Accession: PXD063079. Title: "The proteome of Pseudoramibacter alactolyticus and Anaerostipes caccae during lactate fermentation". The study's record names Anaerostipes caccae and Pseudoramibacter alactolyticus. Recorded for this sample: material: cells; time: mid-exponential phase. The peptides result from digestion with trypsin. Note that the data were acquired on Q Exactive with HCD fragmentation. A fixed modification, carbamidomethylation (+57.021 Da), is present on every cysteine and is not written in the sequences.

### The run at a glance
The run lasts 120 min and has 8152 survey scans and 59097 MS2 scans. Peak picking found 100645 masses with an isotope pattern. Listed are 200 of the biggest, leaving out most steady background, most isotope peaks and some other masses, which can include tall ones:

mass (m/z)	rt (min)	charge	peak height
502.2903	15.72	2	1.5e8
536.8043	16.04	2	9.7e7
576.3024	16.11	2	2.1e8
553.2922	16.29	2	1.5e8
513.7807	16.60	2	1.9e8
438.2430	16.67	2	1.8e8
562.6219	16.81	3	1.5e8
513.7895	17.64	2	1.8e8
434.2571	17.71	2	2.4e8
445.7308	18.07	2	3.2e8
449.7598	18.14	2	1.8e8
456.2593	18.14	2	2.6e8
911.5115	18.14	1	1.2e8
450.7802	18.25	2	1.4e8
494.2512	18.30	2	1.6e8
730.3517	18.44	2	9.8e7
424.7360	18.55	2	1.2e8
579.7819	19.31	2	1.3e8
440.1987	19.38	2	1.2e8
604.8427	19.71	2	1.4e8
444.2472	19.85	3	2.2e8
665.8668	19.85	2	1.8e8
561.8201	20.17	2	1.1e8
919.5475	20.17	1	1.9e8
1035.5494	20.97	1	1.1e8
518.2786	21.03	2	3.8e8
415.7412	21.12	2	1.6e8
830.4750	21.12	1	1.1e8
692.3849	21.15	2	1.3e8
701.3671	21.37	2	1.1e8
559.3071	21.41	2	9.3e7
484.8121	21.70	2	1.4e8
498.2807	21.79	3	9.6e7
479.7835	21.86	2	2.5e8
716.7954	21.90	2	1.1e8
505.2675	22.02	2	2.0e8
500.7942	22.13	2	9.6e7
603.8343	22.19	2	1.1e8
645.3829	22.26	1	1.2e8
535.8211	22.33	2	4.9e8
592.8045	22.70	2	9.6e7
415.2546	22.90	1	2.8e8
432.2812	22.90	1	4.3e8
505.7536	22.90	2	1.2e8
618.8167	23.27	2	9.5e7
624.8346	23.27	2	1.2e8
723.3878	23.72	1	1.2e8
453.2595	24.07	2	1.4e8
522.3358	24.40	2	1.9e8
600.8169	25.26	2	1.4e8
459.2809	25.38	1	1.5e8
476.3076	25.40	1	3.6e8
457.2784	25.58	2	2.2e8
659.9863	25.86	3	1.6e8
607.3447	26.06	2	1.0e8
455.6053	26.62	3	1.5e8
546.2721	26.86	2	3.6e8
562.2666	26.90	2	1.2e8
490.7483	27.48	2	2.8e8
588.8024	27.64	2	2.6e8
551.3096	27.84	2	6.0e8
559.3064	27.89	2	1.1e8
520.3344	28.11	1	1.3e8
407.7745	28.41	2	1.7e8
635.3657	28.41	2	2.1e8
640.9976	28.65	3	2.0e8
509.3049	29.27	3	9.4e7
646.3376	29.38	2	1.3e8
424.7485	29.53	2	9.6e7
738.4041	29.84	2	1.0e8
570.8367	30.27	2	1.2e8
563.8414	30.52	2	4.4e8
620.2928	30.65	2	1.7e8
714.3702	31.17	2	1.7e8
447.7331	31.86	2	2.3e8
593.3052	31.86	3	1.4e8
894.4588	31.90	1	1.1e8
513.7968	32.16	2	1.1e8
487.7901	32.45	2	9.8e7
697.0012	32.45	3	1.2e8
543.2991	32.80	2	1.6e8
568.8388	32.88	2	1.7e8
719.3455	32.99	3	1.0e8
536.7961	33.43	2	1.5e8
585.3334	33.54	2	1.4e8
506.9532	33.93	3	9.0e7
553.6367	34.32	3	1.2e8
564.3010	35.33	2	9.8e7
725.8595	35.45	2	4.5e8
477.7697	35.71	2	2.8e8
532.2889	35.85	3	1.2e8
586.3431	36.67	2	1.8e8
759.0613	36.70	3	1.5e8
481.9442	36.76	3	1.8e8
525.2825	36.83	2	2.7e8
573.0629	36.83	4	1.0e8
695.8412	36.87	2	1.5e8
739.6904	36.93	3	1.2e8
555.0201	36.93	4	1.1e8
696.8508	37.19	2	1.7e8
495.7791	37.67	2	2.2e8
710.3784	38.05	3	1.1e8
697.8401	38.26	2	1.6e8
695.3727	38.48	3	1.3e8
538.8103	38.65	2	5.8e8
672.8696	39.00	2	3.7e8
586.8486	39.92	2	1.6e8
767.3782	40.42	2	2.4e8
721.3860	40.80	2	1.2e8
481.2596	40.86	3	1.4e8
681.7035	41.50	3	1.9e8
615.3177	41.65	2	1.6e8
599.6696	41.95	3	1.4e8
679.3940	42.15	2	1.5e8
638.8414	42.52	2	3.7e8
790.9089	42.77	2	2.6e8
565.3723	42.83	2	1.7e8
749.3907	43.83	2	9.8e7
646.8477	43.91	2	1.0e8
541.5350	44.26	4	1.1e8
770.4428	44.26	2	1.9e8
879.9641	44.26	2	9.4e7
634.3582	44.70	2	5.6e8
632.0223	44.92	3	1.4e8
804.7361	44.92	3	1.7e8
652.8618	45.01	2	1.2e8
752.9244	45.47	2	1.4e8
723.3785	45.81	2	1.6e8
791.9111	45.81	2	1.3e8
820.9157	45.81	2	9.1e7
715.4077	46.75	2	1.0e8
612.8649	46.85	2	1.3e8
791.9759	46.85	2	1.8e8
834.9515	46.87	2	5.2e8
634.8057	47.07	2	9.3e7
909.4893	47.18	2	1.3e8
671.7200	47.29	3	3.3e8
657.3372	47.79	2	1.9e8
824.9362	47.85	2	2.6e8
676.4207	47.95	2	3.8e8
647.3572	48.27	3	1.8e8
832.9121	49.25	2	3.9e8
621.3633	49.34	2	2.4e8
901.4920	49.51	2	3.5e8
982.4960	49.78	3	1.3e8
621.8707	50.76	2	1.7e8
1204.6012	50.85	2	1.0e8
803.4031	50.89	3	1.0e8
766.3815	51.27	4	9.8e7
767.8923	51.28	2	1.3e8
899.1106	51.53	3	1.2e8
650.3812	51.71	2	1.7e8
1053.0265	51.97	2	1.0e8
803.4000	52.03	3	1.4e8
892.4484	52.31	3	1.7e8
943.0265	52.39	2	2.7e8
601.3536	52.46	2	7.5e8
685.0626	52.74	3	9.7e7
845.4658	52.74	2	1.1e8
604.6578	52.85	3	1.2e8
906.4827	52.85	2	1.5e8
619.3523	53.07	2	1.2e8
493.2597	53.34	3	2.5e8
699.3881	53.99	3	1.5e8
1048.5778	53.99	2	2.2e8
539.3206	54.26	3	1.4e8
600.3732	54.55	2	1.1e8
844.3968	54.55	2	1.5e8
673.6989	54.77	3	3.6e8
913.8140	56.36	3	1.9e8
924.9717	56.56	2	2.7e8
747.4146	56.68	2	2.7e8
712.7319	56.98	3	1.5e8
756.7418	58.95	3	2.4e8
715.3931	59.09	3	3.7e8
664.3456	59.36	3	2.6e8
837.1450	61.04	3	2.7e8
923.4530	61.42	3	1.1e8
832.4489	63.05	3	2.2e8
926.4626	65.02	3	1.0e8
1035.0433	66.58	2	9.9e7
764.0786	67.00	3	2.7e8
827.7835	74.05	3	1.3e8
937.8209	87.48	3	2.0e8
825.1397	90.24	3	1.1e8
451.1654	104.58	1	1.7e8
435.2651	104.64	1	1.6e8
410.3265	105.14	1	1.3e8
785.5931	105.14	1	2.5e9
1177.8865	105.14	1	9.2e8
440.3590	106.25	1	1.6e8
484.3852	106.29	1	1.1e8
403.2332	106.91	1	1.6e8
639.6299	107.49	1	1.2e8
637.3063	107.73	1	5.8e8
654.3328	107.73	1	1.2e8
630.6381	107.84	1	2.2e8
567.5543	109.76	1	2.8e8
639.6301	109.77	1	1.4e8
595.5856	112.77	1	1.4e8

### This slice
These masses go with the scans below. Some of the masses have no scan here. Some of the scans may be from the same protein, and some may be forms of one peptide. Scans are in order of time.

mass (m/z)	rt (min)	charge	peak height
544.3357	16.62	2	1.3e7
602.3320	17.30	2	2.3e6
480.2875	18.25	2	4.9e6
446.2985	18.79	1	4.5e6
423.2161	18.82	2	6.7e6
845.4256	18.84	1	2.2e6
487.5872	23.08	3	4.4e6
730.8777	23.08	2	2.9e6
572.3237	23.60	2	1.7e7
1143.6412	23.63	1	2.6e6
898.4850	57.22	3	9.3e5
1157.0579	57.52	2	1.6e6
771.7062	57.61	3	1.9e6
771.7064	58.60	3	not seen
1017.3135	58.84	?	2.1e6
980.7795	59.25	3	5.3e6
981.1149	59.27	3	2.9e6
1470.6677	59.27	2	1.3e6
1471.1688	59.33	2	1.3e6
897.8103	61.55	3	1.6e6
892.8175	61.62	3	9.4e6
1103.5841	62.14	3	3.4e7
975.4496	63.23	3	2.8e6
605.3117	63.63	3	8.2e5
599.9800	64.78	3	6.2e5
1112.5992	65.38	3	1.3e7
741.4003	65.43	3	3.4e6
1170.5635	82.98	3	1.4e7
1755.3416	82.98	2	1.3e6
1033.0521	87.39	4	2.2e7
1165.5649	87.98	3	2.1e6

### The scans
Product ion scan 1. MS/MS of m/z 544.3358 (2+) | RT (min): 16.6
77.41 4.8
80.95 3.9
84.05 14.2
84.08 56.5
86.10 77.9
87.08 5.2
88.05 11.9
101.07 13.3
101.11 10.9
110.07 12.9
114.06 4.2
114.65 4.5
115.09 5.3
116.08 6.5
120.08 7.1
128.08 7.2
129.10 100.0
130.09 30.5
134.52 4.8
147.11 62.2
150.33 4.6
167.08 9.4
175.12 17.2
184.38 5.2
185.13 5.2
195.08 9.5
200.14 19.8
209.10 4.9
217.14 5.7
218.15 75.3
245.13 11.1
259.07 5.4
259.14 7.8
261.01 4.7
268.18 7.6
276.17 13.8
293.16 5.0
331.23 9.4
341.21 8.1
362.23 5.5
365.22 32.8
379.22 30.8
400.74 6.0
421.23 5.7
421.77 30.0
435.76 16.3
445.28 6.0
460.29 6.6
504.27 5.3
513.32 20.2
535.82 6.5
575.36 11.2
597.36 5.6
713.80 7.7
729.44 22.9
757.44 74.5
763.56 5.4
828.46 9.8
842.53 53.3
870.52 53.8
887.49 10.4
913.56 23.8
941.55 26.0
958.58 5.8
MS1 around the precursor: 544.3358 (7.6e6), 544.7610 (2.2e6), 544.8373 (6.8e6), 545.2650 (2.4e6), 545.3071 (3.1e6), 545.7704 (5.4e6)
Explained peaks: 129.10 y1-H2O, 86.10 imm L/I, 218.15 y2, 757.44 b6, 147.11 y1, 84.08 imm K-NH3, 870.52 b7, 842.53 a7, 379.22 b6++, 130.09 y1-NH3, 941.55 b8, 913.56 a8, 729.44 a6, 513.32 b4, 200.14 y2-H2O, 435.76 b7++, 84.05 imm E-H2O, 245.13 int(PF), 101.11 a1, 331.23 y3, 268.18 b2-NH3, 120.08 imm F, 460.29 y4-H2O, 535.82 prec-NH3++, 217.14 int(PF-CO), 185.13 int(IA)
Possible identities:
* KRVEPFIAK (prob. 99%)
Protein: Glycerol dehydrogenase (ANACAC_02454, B0MFB9, Anaerostipes caccae)

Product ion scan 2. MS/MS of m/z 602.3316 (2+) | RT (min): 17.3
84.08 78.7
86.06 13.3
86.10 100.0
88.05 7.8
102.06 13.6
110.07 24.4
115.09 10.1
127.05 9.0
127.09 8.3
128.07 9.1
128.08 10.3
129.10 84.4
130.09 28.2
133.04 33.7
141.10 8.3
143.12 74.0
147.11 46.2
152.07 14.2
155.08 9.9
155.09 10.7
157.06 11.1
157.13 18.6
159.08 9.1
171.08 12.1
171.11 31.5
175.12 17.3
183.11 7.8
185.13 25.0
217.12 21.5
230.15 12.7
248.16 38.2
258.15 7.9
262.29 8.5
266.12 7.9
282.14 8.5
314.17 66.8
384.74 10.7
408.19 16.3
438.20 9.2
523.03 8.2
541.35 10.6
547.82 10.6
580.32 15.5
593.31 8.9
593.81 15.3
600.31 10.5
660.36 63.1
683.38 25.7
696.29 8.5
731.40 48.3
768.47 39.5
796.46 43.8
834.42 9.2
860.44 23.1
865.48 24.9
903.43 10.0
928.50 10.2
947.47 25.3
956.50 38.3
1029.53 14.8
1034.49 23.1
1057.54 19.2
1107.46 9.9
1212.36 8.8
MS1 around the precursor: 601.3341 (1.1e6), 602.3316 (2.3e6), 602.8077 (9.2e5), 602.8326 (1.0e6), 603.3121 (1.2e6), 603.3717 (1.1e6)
Explained peaks: 86.10 imm L/I, 129.10 y1-H2O, 84.08 imm K-NH3, 147.11 y1, 796.46 b7, 768.47 a7, 956.50 b8, 248.16 y2, 133.04 imm C(cam), 130.09 y1-NH3, 683.38 b6, 185.13 b2, 1057.54 b9, 157.13 a2, 408.19 y3, 593.81 prec-NH3++, 102.06 imm E, 230.15 y2-H2O, 928.50 a8, 903.43 y7-NH3
Possible identities:
* LAVRENICTK (prob. 99%)
Protein: Glycerol dehydrogenase (ANACAC_02454, B0MFB9, Anaerostipes caccae)
Probably mixed in: GLSSEAPESTVK, charge 2, m/z 602.81; its peaks: 171.11 b2, 258.15 b3, 660.36 y6, 731.40 y7, 860.44 y8, 947.47 y9, 1034.49 y10

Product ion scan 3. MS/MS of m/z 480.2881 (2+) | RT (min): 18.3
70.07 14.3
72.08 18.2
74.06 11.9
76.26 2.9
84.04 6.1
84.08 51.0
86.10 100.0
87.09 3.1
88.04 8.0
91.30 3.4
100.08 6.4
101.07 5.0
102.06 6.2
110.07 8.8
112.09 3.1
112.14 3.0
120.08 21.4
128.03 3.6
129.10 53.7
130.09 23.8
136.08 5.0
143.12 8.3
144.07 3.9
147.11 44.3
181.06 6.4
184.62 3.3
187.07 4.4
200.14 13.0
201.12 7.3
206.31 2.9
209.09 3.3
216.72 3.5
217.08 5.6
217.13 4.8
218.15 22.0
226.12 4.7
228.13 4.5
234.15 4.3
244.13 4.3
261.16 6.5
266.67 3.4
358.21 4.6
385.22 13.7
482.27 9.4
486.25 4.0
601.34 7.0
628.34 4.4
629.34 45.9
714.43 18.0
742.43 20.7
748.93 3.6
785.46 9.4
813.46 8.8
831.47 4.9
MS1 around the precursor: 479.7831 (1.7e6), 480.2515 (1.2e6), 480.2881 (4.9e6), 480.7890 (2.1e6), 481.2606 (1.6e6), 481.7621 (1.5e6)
Relative to scan 1, this peptide measures about 128.10 Da lighter. Recurring here: scan 1's y1 and y2. Shifted by that mass: scan 1's b4 to 385.22 (b3 here), b6 to 629.34 (b5 here), b7 to 742.43 (b6 here), b8 to 813.46 (b7 here).
Explained peaks: 86.10 imm L/I, 129.10 y1-H2O, 84.08 imm K-NH3, 629.34 b5, 147.11 y1, 130.09 y1-NH3, 218.15 y2, 120.08 imm F, 742.43 b6, 72.08 imm V, 714.43 a6, 70.07 imm P, 385.22 b3, 200.14 y2-H2O, 482.27 b4, 785.46 y7-H2O, 813.46 b7, 201.12 y2-NH3, 601.34 a5, 102.06 imm E, 84.04 imm E-H2O, 112.09 imm R-NH3
Possible identities:
* RVEPFIAK (prob. 98%)
Protein: Glycerol dehydrogenase (ANACAC_02454, B0MFB9, Anaerostipes caccae)

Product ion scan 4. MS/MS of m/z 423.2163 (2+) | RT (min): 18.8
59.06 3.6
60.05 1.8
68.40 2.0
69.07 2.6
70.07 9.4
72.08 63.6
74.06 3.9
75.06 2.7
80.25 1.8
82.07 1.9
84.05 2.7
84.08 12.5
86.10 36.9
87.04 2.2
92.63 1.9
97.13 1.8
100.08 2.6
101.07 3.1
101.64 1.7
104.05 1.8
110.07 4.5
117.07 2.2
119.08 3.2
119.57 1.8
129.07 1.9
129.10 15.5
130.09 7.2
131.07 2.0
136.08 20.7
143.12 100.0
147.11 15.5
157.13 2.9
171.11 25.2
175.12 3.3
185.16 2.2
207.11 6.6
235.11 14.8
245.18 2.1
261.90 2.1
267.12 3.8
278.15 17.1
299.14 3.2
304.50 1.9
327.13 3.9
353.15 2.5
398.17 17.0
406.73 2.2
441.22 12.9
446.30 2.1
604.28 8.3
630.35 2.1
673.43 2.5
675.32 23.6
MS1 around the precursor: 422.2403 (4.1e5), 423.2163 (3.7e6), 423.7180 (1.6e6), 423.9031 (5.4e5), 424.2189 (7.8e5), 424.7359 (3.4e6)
Explained peaks: 143.12 a2, 72.08 imm V, 171.11 b2, 675.32 y5, 136.08 imm Y, 278.15 y2, 398.17 int(AYY), 129.10 y1-H2O, 147.11 y1, 235.11 int(AY), 441.22 y3, 84.08 imm K-NH3, 604.28 y4, 130.09 y1-NH3, 207.11 int(AY-CO), 327.13 int(YY), 299.14 int(YY-CO), 104.05 imm M
Possible identities:
* AVAYYMK (prob. 99%)
Protein: Glycerol dehydrogenase (ANACAC_02454, B0MFB9, Anaerostipes caccae)

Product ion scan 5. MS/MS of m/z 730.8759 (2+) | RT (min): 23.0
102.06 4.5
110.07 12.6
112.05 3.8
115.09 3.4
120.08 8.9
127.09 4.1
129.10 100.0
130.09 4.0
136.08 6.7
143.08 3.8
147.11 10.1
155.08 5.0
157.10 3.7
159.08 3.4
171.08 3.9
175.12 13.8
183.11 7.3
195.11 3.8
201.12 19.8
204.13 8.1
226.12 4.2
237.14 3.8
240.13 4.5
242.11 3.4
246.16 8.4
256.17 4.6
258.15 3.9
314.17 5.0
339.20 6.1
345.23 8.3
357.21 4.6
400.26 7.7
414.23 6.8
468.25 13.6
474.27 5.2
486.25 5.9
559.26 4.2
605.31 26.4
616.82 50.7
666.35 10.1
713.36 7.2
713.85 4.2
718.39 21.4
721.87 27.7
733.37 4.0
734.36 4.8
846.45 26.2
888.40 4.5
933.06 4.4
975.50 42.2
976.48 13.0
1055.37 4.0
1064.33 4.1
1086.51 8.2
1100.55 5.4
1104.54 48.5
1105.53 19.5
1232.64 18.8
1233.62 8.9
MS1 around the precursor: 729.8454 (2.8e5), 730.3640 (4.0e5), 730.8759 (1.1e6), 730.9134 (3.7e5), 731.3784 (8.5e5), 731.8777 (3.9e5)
Explained peaks: 616.82 y10++, 1104.54 y9, 975.50 y8, 721.87 prec-H2O++, 605.31 y5, 846.45 y7, 718.39 y6, 201.12 a2, 1232.64 y10, 175.12 y1, 468.25 b4-H2O, 666.35 y11++, 246.16 y2, 345.23 y3, 1086.51 y9-H2O, 339.20 b3-H2O, 486.25 b4, 474.27 y4, 357.21 b3, 102.06 a1, 240.13 int(KE-H2O), 258.15 int(KE)
Possible identities:
* EVKEEQIMEVAR (prob. 99%)
Protein: Glycerol dehydrogenase (ANACAC_02454, B0MFB9, Anaerostipes caccae)

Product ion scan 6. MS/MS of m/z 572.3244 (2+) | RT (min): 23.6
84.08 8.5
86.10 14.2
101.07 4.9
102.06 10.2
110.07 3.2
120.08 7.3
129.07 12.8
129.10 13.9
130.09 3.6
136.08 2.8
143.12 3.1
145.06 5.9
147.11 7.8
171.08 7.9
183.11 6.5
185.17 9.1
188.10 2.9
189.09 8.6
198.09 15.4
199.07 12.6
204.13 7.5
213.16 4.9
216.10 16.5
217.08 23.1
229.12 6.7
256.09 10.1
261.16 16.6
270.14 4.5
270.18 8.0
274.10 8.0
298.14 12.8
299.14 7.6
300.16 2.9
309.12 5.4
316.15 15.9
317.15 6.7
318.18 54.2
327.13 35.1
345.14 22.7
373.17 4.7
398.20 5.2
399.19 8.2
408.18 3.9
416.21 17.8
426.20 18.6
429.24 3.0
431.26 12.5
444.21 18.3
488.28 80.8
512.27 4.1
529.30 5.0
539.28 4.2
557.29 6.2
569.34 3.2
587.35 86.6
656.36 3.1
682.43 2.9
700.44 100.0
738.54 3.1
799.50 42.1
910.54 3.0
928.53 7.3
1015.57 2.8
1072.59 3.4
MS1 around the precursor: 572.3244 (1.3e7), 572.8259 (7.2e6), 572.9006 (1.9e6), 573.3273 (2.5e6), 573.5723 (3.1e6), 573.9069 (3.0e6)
Explained peaks: 700.44 y8, 587.35 y7, 488.28 y6, 318.18 y4, 799.50 y9, 327.13 b4-H2O, 217.08 int(SE), 345.14 b4, 426.20 b5-H2O, 444.21 b5, 416.21 a5, 261.16 y3, 216.10 b3, 316.15 int(SEV), 198.09 b3-H2O, 86.10 imm L/I, 129.10 y1-H2O, 298.14 int(SEV-H2O), 129.07 b2, 199.07 int(SE-H2O), 431.26 y5, 102.06 imm E, 256.09 int(GSE-H2O), 185.17 int(VI-CO), 189.09 int(SE-CO), 84.08 imm K-NH3, 274.10 int(GSE), 270.18 int(IVG), 147.11 y1, 204.13 y2, 317.15 a4, 229.12 int(EV), 557.29 b6, 145.06 int(GS), 529.30 a6, 101.07 a2, 213.16 int(VI), 373.17 int(GSEV), 539.28 b6-H2O, 130.09 y1-NH3, 656.36 b7, 429.24 int(SEVI), 910.54 y10-H2O, 188.10 a3
Possible identities:
* AGSEVIVGIGGGK (prob. 99%)
Protein: Glycerol dehydrogenase (ANACAC_02454, B0MFB9, Anaerostipes caccae)

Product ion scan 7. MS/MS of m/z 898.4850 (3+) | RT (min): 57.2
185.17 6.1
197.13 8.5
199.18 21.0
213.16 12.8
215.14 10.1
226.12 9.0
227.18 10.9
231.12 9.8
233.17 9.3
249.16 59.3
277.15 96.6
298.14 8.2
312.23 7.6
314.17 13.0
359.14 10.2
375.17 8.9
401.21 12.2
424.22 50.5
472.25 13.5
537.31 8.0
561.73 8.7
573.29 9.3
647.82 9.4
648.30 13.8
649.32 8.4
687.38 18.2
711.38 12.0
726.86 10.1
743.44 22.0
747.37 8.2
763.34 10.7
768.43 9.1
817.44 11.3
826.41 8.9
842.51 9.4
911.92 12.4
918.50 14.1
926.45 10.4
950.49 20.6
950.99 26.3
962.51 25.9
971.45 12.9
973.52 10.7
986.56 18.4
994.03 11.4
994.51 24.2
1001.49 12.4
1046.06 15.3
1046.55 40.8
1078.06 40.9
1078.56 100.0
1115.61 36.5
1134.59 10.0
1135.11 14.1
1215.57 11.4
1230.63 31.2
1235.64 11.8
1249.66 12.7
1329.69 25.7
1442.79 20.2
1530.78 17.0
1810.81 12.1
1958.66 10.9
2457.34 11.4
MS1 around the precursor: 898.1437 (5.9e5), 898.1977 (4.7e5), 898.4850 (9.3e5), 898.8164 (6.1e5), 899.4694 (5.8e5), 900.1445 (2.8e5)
Explained peaks: 1078.56 y20++ M+1, 277.15 b2, 249.16 a2, 424.22 b3, 1078.06 y20++, 1115.61 y10, 1230.63 y11, 950.99 y17++ M+1, 1329.69 y12, 950.49 y17++, 1442.79 y13, 687.38 y6, 1046.06 y20-CH4SO++, 918.50 y17-CH4SO++, 472.25 y4, 401.21 y3, 994.03 y18++, 359.14 int(PNM[Oxidation]), 1134.59 y21++, 768.43 y7-H2O, 298.14 int(APE), 537.31 b4, 312.23 int(VLV)
Possible identities:
* YLFLPASPNM[Oxidation]VLVDTDIVSKAPER at M+2 (prob. 75%)
* YLFLPASP[Oxidation]NMVLVDTDIVSKAPER at M+2 (prob. 5%)
Protein: Glycerol dehydrogenase (ANACAC_02454, B0MFB9, Anaerostipes caccae)

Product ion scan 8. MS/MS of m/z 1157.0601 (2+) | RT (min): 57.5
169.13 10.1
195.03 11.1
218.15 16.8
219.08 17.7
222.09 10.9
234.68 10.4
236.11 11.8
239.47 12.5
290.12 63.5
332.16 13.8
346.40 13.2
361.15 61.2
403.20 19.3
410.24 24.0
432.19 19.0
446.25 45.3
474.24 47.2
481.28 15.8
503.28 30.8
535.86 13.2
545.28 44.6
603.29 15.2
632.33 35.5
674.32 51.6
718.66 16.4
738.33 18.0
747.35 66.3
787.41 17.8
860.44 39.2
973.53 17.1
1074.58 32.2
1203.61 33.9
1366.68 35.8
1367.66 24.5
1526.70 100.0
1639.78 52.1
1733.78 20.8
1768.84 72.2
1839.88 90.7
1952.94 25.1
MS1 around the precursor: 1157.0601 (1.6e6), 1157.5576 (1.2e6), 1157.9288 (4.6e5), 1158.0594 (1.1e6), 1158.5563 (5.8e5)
Explained peaks: 1526.70 y13, 1839.88 y16, 1768.84 y15, 747.35 y7, 290.12 b3, 361.15 b4, 1639.78 y14, 674.32 b7, 474.24 b5, 446.25 a5, 545.28 b6, 860.44 y8, 1366.68 y12, 632.33 y6, 1203.61 y11, 1074.58 y10, 503.28 y5, 1952.94 y17, 410.24 b5-CH4SO, 403.20 int(AM[Oxidation]AL), 787.41 b8, 219.08 int(AM[Oxidation]), 973.53 y9, 218.15 y2, 481.28 b6-CH4SO, 332.16 int(M[Oxidation]AL)
Possible identities:
* AAM[Oxidation]ALAELCYETLIDEGIDAK (prob. 99%)
Protein: Glycerol dehydrogenase (ANACAC_02454, B0MFB9, Anaerostipes caccae)

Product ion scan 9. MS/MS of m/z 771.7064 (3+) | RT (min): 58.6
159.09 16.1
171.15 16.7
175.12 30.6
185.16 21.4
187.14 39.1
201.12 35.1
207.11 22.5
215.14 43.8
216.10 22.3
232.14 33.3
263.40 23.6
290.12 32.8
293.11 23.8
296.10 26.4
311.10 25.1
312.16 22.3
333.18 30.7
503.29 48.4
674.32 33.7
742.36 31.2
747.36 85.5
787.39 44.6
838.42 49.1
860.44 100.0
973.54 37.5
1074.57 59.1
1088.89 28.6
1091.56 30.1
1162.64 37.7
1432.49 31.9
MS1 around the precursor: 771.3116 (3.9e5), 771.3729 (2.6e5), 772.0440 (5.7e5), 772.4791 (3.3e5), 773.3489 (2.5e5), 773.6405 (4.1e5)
Same neutral mass as scan 8, in a different charge state. The peaks in common include that scan's b3, b7, b8, y5, y7, y8, y9 and y10.
Explained peaks: 860.44 y8, 747.36 y7, 1074.57 y10, 503.29 y5, 787.39 b8, 215.14 int(TL), 187.14 int(TL-CO), 973.54 y9, 201.12 y2-NH3, 674.32 b7, 290.12 b3, 333.18 y3, 293.11 int(YE)
Possible identities:
* AAM[Oxidation]ALAELCYETLIDEGIDAK (prob. 90%)
Protein: Glycerol dehydrogenase (ANACAC_02454, B0MFB9, Anaerostipes caccae)

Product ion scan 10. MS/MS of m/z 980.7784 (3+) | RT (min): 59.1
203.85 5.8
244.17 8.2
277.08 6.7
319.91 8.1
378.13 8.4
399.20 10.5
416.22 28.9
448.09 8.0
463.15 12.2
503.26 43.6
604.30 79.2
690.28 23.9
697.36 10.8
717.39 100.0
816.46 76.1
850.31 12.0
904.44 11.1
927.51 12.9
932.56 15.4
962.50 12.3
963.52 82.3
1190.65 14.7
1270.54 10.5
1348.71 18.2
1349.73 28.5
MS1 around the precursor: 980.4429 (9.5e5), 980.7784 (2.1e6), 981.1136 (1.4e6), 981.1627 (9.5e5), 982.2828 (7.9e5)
Explained peaks: 717.39 y7, 963.52 y9, 604.30 y6, 816.46 y8, 503.26 y5, 416.22 y4, 1349.73 y13 M+1, 690.28 b6, 1348.71 y13, 1190.65 y11, 463.15 b4, 850.31 b7, 904.44 y17-H2O++, 399.20 y4-NH3, 277.08 int(EM[Oxidation])
Possible identities:
* GEM[Oxidation]ENLCTYAENYGTNLFVLTSPSGR at M+1 (prob. 70%)
* GEM[Oxidation]ENLCTYAEN[Deamidated]YGTNLFVLTSPSGR (prob. 20%)
Protein: Glycerol dehydrogenase (ANACAC_02454, B0MFB9, Anaerostipes caccae)

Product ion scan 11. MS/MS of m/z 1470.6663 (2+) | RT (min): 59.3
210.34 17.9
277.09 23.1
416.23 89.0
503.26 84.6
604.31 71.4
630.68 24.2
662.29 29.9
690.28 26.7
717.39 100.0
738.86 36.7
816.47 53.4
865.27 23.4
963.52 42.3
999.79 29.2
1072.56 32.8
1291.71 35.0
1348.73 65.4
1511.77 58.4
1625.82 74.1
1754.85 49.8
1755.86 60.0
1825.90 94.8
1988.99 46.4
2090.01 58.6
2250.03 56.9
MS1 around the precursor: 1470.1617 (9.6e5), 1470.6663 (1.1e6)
Explained peaks: 717.39 y7, 1825.90 y17, 416.23 y4, 503.26 y5, 1625.82 y15, 604.31 y6, 1348.73 y13, 1755.86 y16 M+1, 2090.01 y19, 1511.77 y14, 2250.03 y20, 816.47 y8, 1754.85 y16, 1988.99 y18, 963.52 y9, 1291.71 y12, 690.28 b6, 277.09 int(EM[Oxidation])
Possible identities:
* GEM[Oxidation]ENLCTYAENYGTNLFVLTSPSGR at M+1 (prob. 99%)
Protein: Glycerol dehydrogenase (ANACAC_02454, B0MFB9, Anaerostipes caccae)

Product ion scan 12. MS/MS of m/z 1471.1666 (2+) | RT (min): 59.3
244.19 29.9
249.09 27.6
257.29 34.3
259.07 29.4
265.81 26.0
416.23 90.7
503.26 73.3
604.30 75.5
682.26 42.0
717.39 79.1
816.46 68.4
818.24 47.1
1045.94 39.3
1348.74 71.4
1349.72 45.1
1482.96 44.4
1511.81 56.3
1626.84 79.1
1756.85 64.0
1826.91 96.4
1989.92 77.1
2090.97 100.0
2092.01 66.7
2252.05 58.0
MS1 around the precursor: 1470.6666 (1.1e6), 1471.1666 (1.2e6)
Explained peaks: 2090.97 y19, 1826.91 y17, 416.23 y4, 717.39 y7, 1626.84 y15, 1989.92 y18, 604.30 y6, 503.26 y5, 1348.74 y13, 816.46 y8, 1511.81 y14
Possible identities:
* GEM[Oxidation]ENLCTYAEN[Deamidated]YGTNLFVLTSPSGR at M+1 (prob. 75%)
* GEM[Oxidation]ENLCTYAENYGTN[Deamidated]LFVLTSPSGR at M+1 (prob. 10%)
Protein: Glycerol dehydrogenase (ANACAC_02454, B0MFB9, Anaerostipes caccae)

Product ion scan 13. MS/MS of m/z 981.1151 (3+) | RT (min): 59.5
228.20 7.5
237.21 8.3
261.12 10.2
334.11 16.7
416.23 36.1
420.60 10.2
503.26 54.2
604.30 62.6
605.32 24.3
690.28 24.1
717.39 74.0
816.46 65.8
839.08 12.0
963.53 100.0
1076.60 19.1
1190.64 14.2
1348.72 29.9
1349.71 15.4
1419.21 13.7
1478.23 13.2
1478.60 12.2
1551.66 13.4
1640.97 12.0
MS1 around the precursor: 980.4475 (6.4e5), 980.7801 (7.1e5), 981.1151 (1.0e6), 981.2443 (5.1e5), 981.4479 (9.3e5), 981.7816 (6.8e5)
Explained peaks: 963.53 y9, 717.39 y7, 816.46 y8, 604.30 y6, 503.26 y5, 416.23 y4, 1348.72 y13, 690.28 b6, 1076.60 y10, 334.11 b3, 1190.64 y11
Possible identities:
* GEM[Oxidation]ENLCTYAENYGTNLFVLTSPSGR at M+2 (prob. 85%)
Protein: Glycerol dehydrogenase (ANACAC_02454, B0MFB9, Anaerostipes caccae)

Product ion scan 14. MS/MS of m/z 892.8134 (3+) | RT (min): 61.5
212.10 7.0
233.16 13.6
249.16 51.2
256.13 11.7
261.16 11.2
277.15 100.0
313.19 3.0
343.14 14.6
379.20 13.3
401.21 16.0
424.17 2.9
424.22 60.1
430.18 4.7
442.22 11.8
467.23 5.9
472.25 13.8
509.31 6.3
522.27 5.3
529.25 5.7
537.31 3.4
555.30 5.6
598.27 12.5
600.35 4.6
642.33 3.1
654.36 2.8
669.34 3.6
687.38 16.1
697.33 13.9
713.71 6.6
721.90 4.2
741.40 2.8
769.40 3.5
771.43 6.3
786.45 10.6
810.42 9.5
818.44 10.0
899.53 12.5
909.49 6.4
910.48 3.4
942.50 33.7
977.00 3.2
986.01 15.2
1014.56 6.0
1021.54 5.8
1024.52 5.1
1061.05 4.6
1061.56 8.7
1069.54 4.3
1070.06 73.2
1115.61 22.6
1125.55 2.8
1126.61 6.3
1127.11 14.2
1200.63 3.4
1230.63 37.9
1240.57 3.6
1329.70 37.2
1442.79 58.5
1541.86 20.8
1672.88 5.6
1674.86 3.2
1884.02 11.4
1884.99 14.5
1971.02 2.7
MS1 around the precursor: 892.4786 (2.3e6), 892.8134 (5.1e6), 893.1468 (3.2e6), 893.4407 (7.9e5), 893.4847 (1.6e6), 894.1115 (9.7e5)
Explained peaks: 277.15 b2, 1070.06 y20++, 424.22 b3, 1442.79 y13, 249.16 a2, 1230.63 y11, 1329.70 y12, 942.50 y17++, 1115.61 y10, 1541.86 y14, 687.38 y6, 401.21 y3, 986.01 y18++, 343.14 int(PNM), 1127.11 y21++ M+1, 472.25 y4, 233.16 int(LF-CO), 899.53 y8, 598.27 int(PASPNM), 442.22 int(PNMV), 256.13 int(PAS), 261.16 int(LF), 786.45 y7, 1061.56 y20-NH3++, 212.10 int(PN), 509.31 a4, 1126.61 y21++, 771.43 y14++, 1014.56 y9, 467.23 int(PASPN), 1021.54 y19++, 555.30 int(PNMVL), 430.18 int(SPNM), 600.35 y5, 1061.05 y20-H2O++, 721.90 y13++, 537.31 b4, 977.00 y18-H2O++, 654.36 int(PNMVLV), 1971.02 y18
Possible identities:
* YLFLPASPNMVLVDTDIVSKAPER at M+1 (prob. 99%)
Protein: Glycerol dehydrogenase (ANACAC_02454, B0MFB9, Anaerostipes caccae)

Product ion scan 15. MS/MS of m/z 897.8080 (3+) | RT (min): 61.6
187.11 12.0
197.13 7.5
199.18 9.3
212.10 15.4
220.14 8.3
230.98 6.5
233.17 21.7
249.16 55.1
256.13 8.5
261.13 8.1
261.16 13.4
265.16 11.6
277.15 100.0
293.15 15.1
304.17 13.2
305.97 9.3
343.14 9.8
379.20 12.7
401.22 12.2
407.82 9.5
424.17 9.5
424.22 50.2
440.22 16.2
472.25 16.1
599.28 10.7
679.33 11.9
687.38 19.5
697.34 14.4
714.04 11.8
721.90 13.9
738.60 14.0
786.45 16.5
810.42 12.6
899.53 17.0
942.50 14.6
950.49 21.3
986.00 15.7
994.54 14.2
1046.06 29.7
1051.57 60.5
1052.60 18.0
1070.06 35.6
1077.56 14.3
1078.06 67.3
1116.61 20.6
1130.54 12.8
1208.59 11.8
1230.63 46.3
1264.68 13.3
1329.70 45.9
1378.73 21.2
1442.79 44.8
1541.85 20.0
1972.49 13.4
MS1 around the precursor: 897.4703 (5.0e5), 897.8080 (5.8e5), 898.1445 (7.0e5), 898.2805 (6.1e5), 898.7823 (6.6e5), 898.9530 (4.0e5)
Explained peaks: 277.15 b2, 1078.06 y20++, 249.16 a2, 424.22 b3, 1230.63 y11, 1329.70 y12, 1442.79 y13, 1046.06 y20-CH4SO++, 233.17 int(LF-CO), 950.49 y17++, 1541.85 y14, 687.38 y6, 899.53 y8, 786.45 y7, 472.25 y4, 212.10 int(PN), 721.90 y13++, 261.16 int(LF), 1264.68 y23++, 304.17 y2, 401.22 y3, 187.11 int(VS), 256.13 int(PAS)
Possible identities:
* YLFLPASPNM[Oxidation]VLVDTDIVSKAPER (prob. 99%)
Protein: Glycerol dehydrogenase (ANACAC_02454, B0MFB9, Anaerostipes caccae)

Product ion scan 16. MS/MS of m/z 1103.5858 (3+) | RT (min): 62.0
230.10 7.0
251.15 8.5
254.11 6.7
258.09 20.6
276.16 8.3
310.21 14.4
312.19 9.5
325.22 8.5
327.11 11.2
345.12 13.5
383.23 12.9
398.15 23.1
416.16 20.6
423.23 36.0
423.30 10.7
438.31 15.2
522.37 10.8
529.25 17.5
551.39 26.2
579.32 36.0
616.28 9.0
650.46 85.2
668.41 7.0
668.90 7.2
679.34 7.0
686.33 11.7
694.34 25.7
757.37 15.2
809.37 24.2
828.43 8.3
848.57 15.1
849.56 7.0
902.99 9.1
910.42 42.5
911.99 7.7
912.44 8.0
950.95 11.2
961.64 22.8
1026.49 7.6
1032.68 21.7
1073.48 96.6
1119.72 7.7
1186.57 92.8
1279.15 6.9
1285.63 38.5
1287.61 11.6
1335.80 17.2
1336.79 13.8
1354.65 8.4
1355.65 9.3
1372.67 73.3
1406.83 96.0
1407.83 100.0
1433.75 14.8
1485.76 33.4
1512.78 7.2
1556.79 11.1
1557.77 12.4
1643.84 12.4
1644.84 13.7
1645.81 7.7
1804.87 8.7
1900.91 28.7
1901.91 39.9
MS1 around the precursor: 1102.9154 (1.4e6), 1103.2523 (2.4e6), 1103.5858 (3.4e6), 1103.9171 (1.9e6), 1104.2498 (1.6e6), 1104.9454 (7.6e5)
Explained peaks: 1407.83 b14 M+1, 1073.48 y9, 1406.83 b14, 1186.57 y10, 650.46 b6, 1372.67 y12, 910.42 y8, 1901.91 y17 M+1, 1285.63 y11, 579.32 y5, 423.23 y3, 1485.76 y13, 1900.91 y17, 551.39 b5, 694.34 y6, 809.37 y7, 961.64 b9, 1032.68 b10, 416.16 int(APCS), 258.09 int(PC), 529.25 int(PCSAL), 1335.80 b13, 438.31 b4, 848.57 b8, 1433.75 b28-H2O++, 310.21 int(PVI), 1644.84 y15 M+1, 345.12 int(PCS), 383.23 int(PTIA), 1643.84 y15, 327.11 int(PCS-H2O), 950.95 y17++, 1556.79 y14, 522.37 int(PVIIV), 423.30 int(PVII), 312.19 int(PTI), 1355.65 y12-NH3, 902.99 b18-NH3++, 616.28 int(PCSALS), 325.22 b3, 1354.65 y12-H2O, 276.16 y2, 1119.72 b11, 230.10 int(PC-CO), 668.41 b13++
Possible identities:
* KPVIIVPTIASTDAPCSALSVIYTDDGVFEK at M+2 (prob. 99%)
Protein: Glycerol dehydrogenase (ANACAC_02454, B0MFB9, Anaerostipes caccae)

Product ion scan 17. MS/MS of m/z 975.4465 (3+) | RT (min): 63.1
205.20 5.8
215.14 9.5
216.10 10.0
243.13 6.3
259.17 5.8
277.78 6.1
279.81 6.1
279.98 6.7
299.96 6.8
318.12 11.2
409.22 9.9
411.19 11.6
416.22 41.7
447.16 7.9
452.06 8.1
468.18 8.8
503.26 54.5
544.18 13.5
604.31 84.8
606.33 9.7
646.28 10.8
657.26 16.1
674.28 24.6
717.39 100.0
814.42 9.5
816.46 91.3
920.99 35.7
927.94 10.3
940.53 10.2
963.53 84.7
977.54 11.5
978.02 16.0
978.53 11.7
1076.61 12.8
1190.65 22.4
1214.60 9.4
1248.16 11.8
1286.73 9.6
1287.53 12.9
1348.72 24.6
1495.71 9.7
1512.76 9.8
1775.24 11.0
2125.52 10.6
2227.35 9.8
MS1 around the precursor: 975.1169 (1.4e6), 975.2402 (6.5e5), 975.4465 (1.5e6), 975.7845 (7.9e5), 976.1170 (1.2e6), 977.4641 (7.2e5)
Explained peaks: 717.39 y7, 816.46 y8, 604.31 y6, 963.53 y9, 503.26 y5, 416.22 y4, 674.28 b6, 1348.72 y13, 1190.65 y11, 657.26 b6-NH3, 544.18 b5-NH3, 1076.61 y10, 318.12 b3, 216.10 int(TN), 215.14 int(LT), 447.16 b4
Possible identities:
* GEMENLCTYAENYGTNLFVLTSPSGR at M+1 (prob. 65%)
* GEMENLCTYAEN[Deamidated]YGTNLFVLTSPSGR (prob. 25%)
Protein: Glycerol dehydrogenase (ANACAC_02454, B0MFB9, Anaerostipes caccae)

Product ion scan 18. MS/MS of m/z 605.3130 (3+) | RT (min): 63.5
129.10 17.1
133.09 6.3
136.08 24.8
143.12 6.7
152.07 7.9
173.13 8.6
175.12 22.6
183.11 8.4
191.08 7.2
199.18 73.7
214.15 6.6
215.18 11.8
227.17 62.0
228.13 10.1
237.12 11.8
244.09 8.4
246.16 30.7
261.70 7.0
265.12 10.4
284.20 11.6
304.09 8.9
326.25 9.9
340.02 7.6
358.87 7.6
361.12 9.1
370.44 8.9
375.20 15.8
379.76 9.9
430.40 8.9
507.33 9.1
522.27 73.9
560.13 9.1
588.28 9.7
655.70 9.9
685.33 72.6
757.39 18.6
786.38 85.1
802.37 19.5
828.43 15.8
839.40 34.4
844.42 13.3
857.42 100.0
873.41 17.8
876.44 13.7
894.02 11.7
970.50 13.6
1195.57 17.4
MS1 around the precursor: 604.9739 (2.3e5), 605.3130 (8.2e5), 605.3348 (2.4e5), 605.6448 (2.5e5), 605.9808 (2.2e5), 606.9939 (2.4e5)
Explained peaks: 857.42 y7, 786.38 y6, 522.27 y4, 199.18 a2, 685.33 y5, 227.17 b2, 839.40 y7-H2O, 246.16 y2, 136.08 imm Y, 175.12 y1, 1195.57 y11-H2O, 375.20 y3, 970.50 y8, 844.42 b9, 237.12 int(TY-CO), 284.20 int(LVA), 265.12 int(TY), 228.13 int(VAG), 326.25 b3, 244.09 int(GDA)
Possible identities:
* LLVAGM[Oxidation]GDALATYFEAR (prob. 99%)
Protein: Glycerol dehydrogenase (ANACAC_02454, B0MFB9, Anaerostipes caccae)

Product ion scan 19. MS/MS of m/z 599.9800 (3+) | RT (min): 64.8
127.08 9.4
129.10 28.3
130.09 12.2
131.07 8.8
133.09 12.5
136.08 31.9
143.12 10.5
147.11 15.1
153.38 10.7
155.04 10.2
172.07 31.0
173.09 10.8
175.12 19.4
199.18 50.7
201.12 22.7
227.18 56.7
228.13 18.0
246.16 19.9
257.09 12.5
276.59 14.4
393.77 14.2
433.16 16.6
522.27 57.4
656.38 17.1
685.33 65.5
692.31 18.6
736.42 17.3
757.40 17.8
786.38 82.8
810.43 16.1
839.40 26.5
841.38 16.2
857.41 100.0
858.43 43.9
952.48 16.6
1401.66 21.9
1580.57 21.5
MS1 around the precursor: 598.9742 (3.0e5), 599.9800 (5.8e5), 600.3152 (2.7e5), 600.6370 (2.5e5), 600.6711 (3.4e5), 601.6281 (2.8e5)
Against scan 18, this peptide measures about 16.00 Da lighter. Recurring here: that scan's b2, y1, y2, y4, y5, y6 and y7.
Explained peaks: 857.41 y7, 786.38 y6, 685.33 y5, 522.27 y4, 227.18 b2, 199.18 a2, 136.08 imm Y, 839.40 y7-H2O, 1401.66 y13, 246.16 y2, 175.12 y1, 228.13 int(VAG), 757.40 b8, 952.48 y8-H2O, 810.43 b9-H2O, 173.09 int(AT)
Possible identities:
* LLVAGMGDALATYFEAR (prob. 99%)
Protein: Glycerol dehydrogenase (ANACAC_02454, B0MFB9, Anaerostipes caccae)

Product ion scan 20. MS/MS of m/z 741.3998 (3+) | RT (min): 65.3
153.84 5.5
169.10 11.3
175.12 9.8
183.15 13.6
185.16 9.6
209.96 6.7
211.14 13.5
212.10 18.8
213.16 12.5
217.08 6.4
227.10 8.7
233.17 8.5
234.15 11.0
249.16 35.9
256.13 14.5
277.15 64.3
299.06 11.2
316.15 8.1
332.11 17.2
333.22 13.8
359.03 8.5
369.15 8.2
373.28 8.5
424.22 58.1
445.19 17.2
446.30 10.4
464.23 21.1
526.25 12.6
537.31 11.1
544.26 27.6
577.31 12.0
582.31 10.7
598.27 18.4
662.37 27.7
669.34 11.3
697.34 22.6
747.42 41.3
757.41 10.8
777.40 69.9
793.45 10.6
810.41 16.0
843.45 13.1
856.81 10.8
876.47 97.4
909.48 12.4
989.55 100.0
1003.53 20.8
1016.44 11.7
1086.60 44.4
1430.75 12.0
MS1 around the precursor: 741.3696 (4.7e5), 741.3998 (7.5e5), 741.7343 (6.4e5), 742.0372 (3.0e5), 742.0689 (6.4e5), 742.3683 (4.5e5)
Compared with scan 15, the neutral mass is about 469.22 Da lighter. Recurring here: scan 15's b2 and b3. Shifted by that mass, divided by the ion's charge: scan 15's y20++ to 843.45 (y16++ here).
Explained peaks: 989.55 y9, 876.47 y8, 777.40 y7, 277.15 b2, 424.22 b3, 249.16 a2, 662.37 y6, 1003.53 b9, 212.10 int(PN), 598.27 int(PASPNM), 332.11 int(DTD), 445.19 int(DTDI), 256.13 int(PAS), 183.15 int(LP-CO), 211.14 int(LP), 843.45 y16++, 213.16 int(VL), 1430.75 y13, 169.10 int(PA), 537.31 b4, 234.15 y2, 446.30 y4, 185.16 int(VL-CO), 316.15 int(VDT), 217.08 int(DT)
Possible identities:
* YLFLPASPNMVLVDTDIVSK (prob. 99%)
Protein: Glycerol dehydrogenase (ANACAC_02454, B0MFB9, Anaerostipes caccae)

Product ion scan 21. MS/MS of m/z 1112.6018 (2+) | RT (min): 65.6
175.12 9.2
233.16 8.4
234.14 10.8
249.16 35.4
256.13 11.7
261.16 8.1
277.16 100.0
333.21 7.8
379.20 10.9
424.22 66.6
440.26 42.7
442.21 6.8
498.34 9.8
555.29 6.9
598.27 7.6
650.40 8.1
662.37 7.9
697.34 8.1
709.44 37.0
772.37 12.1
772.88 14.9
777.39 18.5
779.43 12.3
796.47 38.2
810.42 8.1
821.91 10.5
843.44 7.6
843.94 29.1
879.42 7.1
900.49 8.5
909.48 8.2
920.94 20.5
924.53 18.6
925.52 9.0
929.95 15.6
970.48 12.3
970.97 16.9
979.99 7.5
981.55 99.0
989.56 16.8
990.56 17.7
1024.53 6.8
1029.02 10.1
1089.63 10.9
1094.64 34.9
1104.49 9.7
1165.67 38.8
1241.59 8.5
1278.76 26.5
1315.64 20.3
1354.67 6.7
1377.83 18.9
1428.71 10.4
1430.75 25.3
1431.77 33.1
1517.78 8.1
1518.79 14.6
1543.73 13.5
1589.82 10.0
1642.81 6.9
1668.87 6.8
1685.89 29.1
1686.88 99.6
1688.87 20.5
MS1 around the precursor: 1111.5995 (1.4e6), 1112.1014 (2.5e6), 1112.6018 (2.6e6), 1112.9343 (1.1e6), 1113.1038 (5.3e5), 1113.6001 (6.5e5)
Explained peaks: 277.16 b2, 1686.88 y16 M+1, 424.22 b3, 249.16 a2, 843.94 y16++ M+1, 1685.89 y16, 1430.75 y13, 777.39 y7, 990.56 y9 M+1, 989.56 y9, 1518.79 y14 M+1, 256.13 int(PAS), 234.14 y2, 1517.78 y14, 662.37 y6, 333.21 y3, 598.27 int(PASPNM), 843.44 y16++, 555.29 int(PNMVL), 1668.87 y16-NH3, 442.21 int(PNMV)
Possible identities:
* YLFLPASPNMVLVDTDIVSK at M+2 (prob. 95%)
Protein: Glycerol dehydrogenase (ANACAC_02454, B0MFB9, Anaerostipes caccae)

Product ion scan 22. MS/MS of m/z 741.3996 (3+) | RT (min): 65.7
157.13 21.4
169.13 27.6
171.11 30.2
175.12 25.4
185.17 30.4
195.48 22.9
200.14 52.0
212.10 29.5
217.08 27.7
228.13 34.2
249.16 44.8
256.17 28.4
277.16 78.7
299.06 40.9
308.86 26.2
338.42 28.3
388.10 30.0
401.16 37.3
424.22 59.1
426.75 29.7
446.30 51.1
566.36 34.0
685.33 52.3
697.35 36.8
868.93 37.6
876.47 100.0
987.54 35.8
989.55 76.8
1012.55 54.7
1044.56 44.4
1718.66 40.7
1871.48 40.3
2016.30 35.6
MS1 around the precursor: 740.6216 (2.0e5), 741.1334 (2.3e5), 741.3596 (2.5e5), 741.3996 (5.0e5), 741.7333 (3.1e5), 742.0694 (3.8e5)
Same precursor as scan 20 and at about the same time. Shared peaks include that scan's b2, b3, y4, y8 and y9.
Explained peaks: 876.47 y8, 277.16 b2, 989.55 y9, 424.22 b3, 446.30 y4, 249.16 a2
Possible identities:
* YLFLPASPNMVLVDTDIVSK (prob. 90%)
Protein: Glycerol dehydrogenase (ANACAC_02454, B0MFB9, Anaerostipes caccae)

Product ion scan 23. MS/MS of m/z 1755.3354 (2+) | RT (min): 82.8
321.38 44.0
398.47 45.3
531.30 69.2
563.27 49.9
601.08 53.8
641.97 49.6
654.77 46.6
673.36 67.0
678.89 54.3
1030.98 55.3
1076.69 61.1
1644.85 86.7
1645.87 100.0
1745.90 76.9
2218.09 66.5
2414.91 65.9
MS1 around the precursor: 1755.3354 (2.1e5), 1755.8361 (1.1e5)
Explained peaks: 1644.85 y16, 1745.90 y17, 531.30 y5, 673.36 y7
Possible identities:
* LACSPDDTLGNM[Oxidation]PFEVTPEDVYAAIIAADALGR at M+1 (prob. 35%)
* LACSPDDTLGN[Deamidated]M[Oxidation]PFEVTPEDVYAAIIAADALGR (prob. 20%)
Protein: Glycerol dehydrogenase (ANACAC_02454, B0MFB9, Anaerostipes caccae), if the peptide is right

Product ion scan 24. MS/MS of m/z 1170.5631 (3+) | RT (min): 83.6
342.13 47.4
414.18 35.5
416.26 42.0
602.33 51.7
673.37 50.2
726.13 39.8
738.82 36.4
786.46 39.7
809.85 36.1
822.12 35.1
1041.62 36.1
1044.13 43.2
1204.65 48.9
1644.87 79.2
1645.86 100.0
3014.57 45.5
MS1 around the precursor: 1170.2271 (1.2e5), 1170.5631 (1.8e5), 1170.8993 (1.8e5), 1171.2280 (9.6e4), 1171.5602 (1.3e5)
Explained peaks: 1644.87 y16, 602.33 y6, 673.37 y7, 1204.65 y12, 342.13 int(PED), 416.26 y4, 786.46 y8, 1041.62 y11, 414.18 b4-H2O
Possible identities:
* LACSPDDTLGNM[Oxidation]PFEVTPEDVYAAIIAADALGR at M+1 (prob. 45%)
* LACSP[Oxidation]DDTLGNMPFEVTPEDVYAAIIAADALGR at M+1 (prob. 5%)
* LACSPDDTLGNMP[Oxidation]FEVTPEDVYAAIIAADALGR at M+1 (prob. 5%)
Protein: Glycerol dehydrogenase (ANACAC_02454, B0MFB9, Anaerostipes caccae), if the peptide is right

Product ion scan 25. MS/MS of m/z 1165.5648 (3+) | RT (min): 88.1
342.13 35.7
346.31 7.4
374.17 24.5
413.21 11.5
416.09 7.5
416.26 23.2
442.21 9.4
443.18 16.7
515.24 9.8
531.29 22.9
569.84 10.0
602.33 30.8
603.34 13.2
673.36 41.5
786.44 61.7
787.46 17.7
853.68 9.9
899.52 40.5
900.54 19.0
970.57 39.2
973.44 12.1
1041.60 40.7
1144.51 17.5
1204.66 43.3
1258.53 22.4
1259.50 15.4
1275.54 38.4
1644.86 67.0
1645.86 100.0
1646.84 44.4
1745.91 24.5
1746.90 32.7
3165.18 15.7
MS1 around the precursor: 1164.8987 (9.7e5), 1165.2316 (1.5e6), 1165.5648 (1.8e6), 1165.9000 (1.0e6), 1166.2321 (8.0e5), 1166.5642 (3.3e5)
Explained peaks: 1645.86 y16 M+1, 1644.86 y16, 786.44 y8, 1204.66 y12, 673.36 y7, 1041.60 y11, 899.52 y9, 970.57 y10, 1275.54 b12, 342.13 int(PED), 602.33 y6, 374.17 int(PFE), 1745.91 y17, 416.26 y4, 531.29 y5, 1258.53 b12-NH3, 1144.51 b11, 443.18 int(TPED), 973.44 b9
Possible identities:
* LACSPDDTLGNMPFEVTPEDVYAAIIAADALGR at M+2 (prob. 90%)
Protein: Glycerol dehydrogenase (ANACAC_02454, B0MFB9, Anaerostipes caccae)

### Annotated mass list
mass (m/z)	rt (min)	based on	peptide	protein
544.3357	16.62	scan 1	KRVEPFIAK	Glycerol dehydrogenase (B0MFB9)
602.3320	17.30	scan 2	LAVRENICTK	Glycerol dehydrogenase (B0MFB9)
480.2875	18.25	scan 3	RVEPFIAK	Glycerol dehydrogenase (B0MFB9)
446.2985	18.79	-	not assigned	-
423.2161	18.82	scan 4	AVAYYMK	Glycerol dehydrogenase (B0MFB9)
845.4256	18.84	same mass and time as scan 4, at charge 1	AVAYYMK	Glycerol dehydrogenase (B0MFB9)
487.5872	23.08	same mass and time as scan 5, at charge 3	EVKEEQIMEVAR	Glycerol dehydrogenase (B0MFB9)
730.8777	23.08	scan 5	EVKEEQIMEVAR	Glycerol dehydrogenase (B0MFB9)
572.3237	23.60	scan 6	AGSEVIVGIGGGK	Glycerol dehydrogenase (B0MFB9)
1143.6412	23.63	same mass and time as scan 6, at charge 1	AGSEVIVGIGGGK	Glycerol dehydrogenase (B0MFB9)
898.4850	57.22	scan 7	YLFLPASPNM[Oxidation]VLVDTDIVSKAPER at M+2 (site uncertain)	Glycerol dehydrogenase (B0MFB9)
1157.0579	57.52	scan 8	AAM[Oxidation]ALAELCYETLIDEGIDAK	Glycerol dehydrogenase (B0MFB9)
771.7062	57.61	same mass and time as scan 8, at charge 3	AAM[Oxidation]ALAELCYETLIDEGIDAK	Glycerol dehydrogenase (B0MFB9)
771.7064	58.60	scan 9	AAM[Oxidation]ALAELCYETLIDEGIDAK	Glycerol dehydrogenase (B0MFB9)
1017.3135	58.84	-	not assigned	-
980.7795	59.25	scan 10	GEM[Oxidation]ENLCTYAENYGTNLFVLTSPSGR at M+1 (uncertain)	Glycerol dehydrogenase (B0MFB9)
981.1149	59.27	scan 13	GEM[Oxidation]ENLCTYAENYGTNLFVLTSPSGR at M+2	Glycerol dehydrogenase (B0MFB9)
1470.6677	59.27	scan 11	GEM[Oxidation]ENLCTYAENYGTNLFVLTSPSGR at M+1	Glycerol dehydrogenase (B0MFB9)
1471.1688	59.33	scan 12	GEM[Oxidation]ENLCTYAEN[Deamidated]YGTNLFVLTSPSGR at M+1 (uncertain)	Glycerol dehydrogenase (B0MFB9)
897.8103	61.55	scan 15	YLFLPASPNM[Oxidation]VLVDTDIVSKAPER	Glycerol dehydrogenase (B0MFB9)
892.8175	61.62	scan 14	YLFLPASPNMVLVDTDIVSKAPER at M+1	Glycerol dehydrogenase (B0MFB9)
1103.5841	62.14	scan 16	KPVIIVPTIASTDAPCSALSVIYTDDGVFEK at M+2	Glycerol dehydrogenase (B0MFB9)
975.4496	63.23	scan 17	GEMENLCTYAENYGTNLFVLTSPSGR at M+1 (uncertain)	Glycerol dehydrogenase (B0MFB9)
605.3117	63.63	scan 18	LLVAGM[Oxidation]GDALATYFEAR	Glycerol dehydrogenase (B0MFB9)
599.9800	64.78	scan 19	LLVAGMGDALATYFEAR	Glycerol dehydrogenase (B0MFB9)
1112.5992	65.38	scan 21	YLFLPASPNMVLVDTDIVSK at M+2	Glycerol dehydrogenase (B0MFB9)
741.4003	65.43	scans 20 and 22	YLFLPASPNMVLVDTDIVSK	Glycerol dehydrogenase (B0MFB9)
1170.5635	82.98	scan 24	LACSPDDTLGNM[Oxidation]PFEVTPEDVYAAIIAADALGR at M+1 (only a guess)	Glycerol dehydrogenase (B0MFB9), if the peptide is right
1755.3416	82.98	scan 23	LACSPDDTLGNM[Oxidation]PFEVTPEDVYAAIIAADALGR at M+1 (only a guess)	Glycerol dehydrogenase (B0MFB9), if the peptide is right
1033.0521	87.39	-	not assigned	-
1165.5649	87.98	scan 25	LACSPDDTLGNMPFEVTPEDVYAAIIAADALGR at M+2	Glycerol dehydrogenase (B0MFB9)

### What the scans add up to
- Scans 1, 2, 3, 4, 5, 6, 7, 8, 9, 10, 11, 12, 13, 14, 15, 16, 17, 18, 19, 20, 21, 22 and 25: 13 peptides of Glycerol dehydrogenase (ANACAC_02454, B0MFB9, Anaerostipes caccae). These scans cover residues 16-50, 81-93, 100-178, 196-226 and 314-358 of its 360 residues. Scans 23 and 24 may belong here too.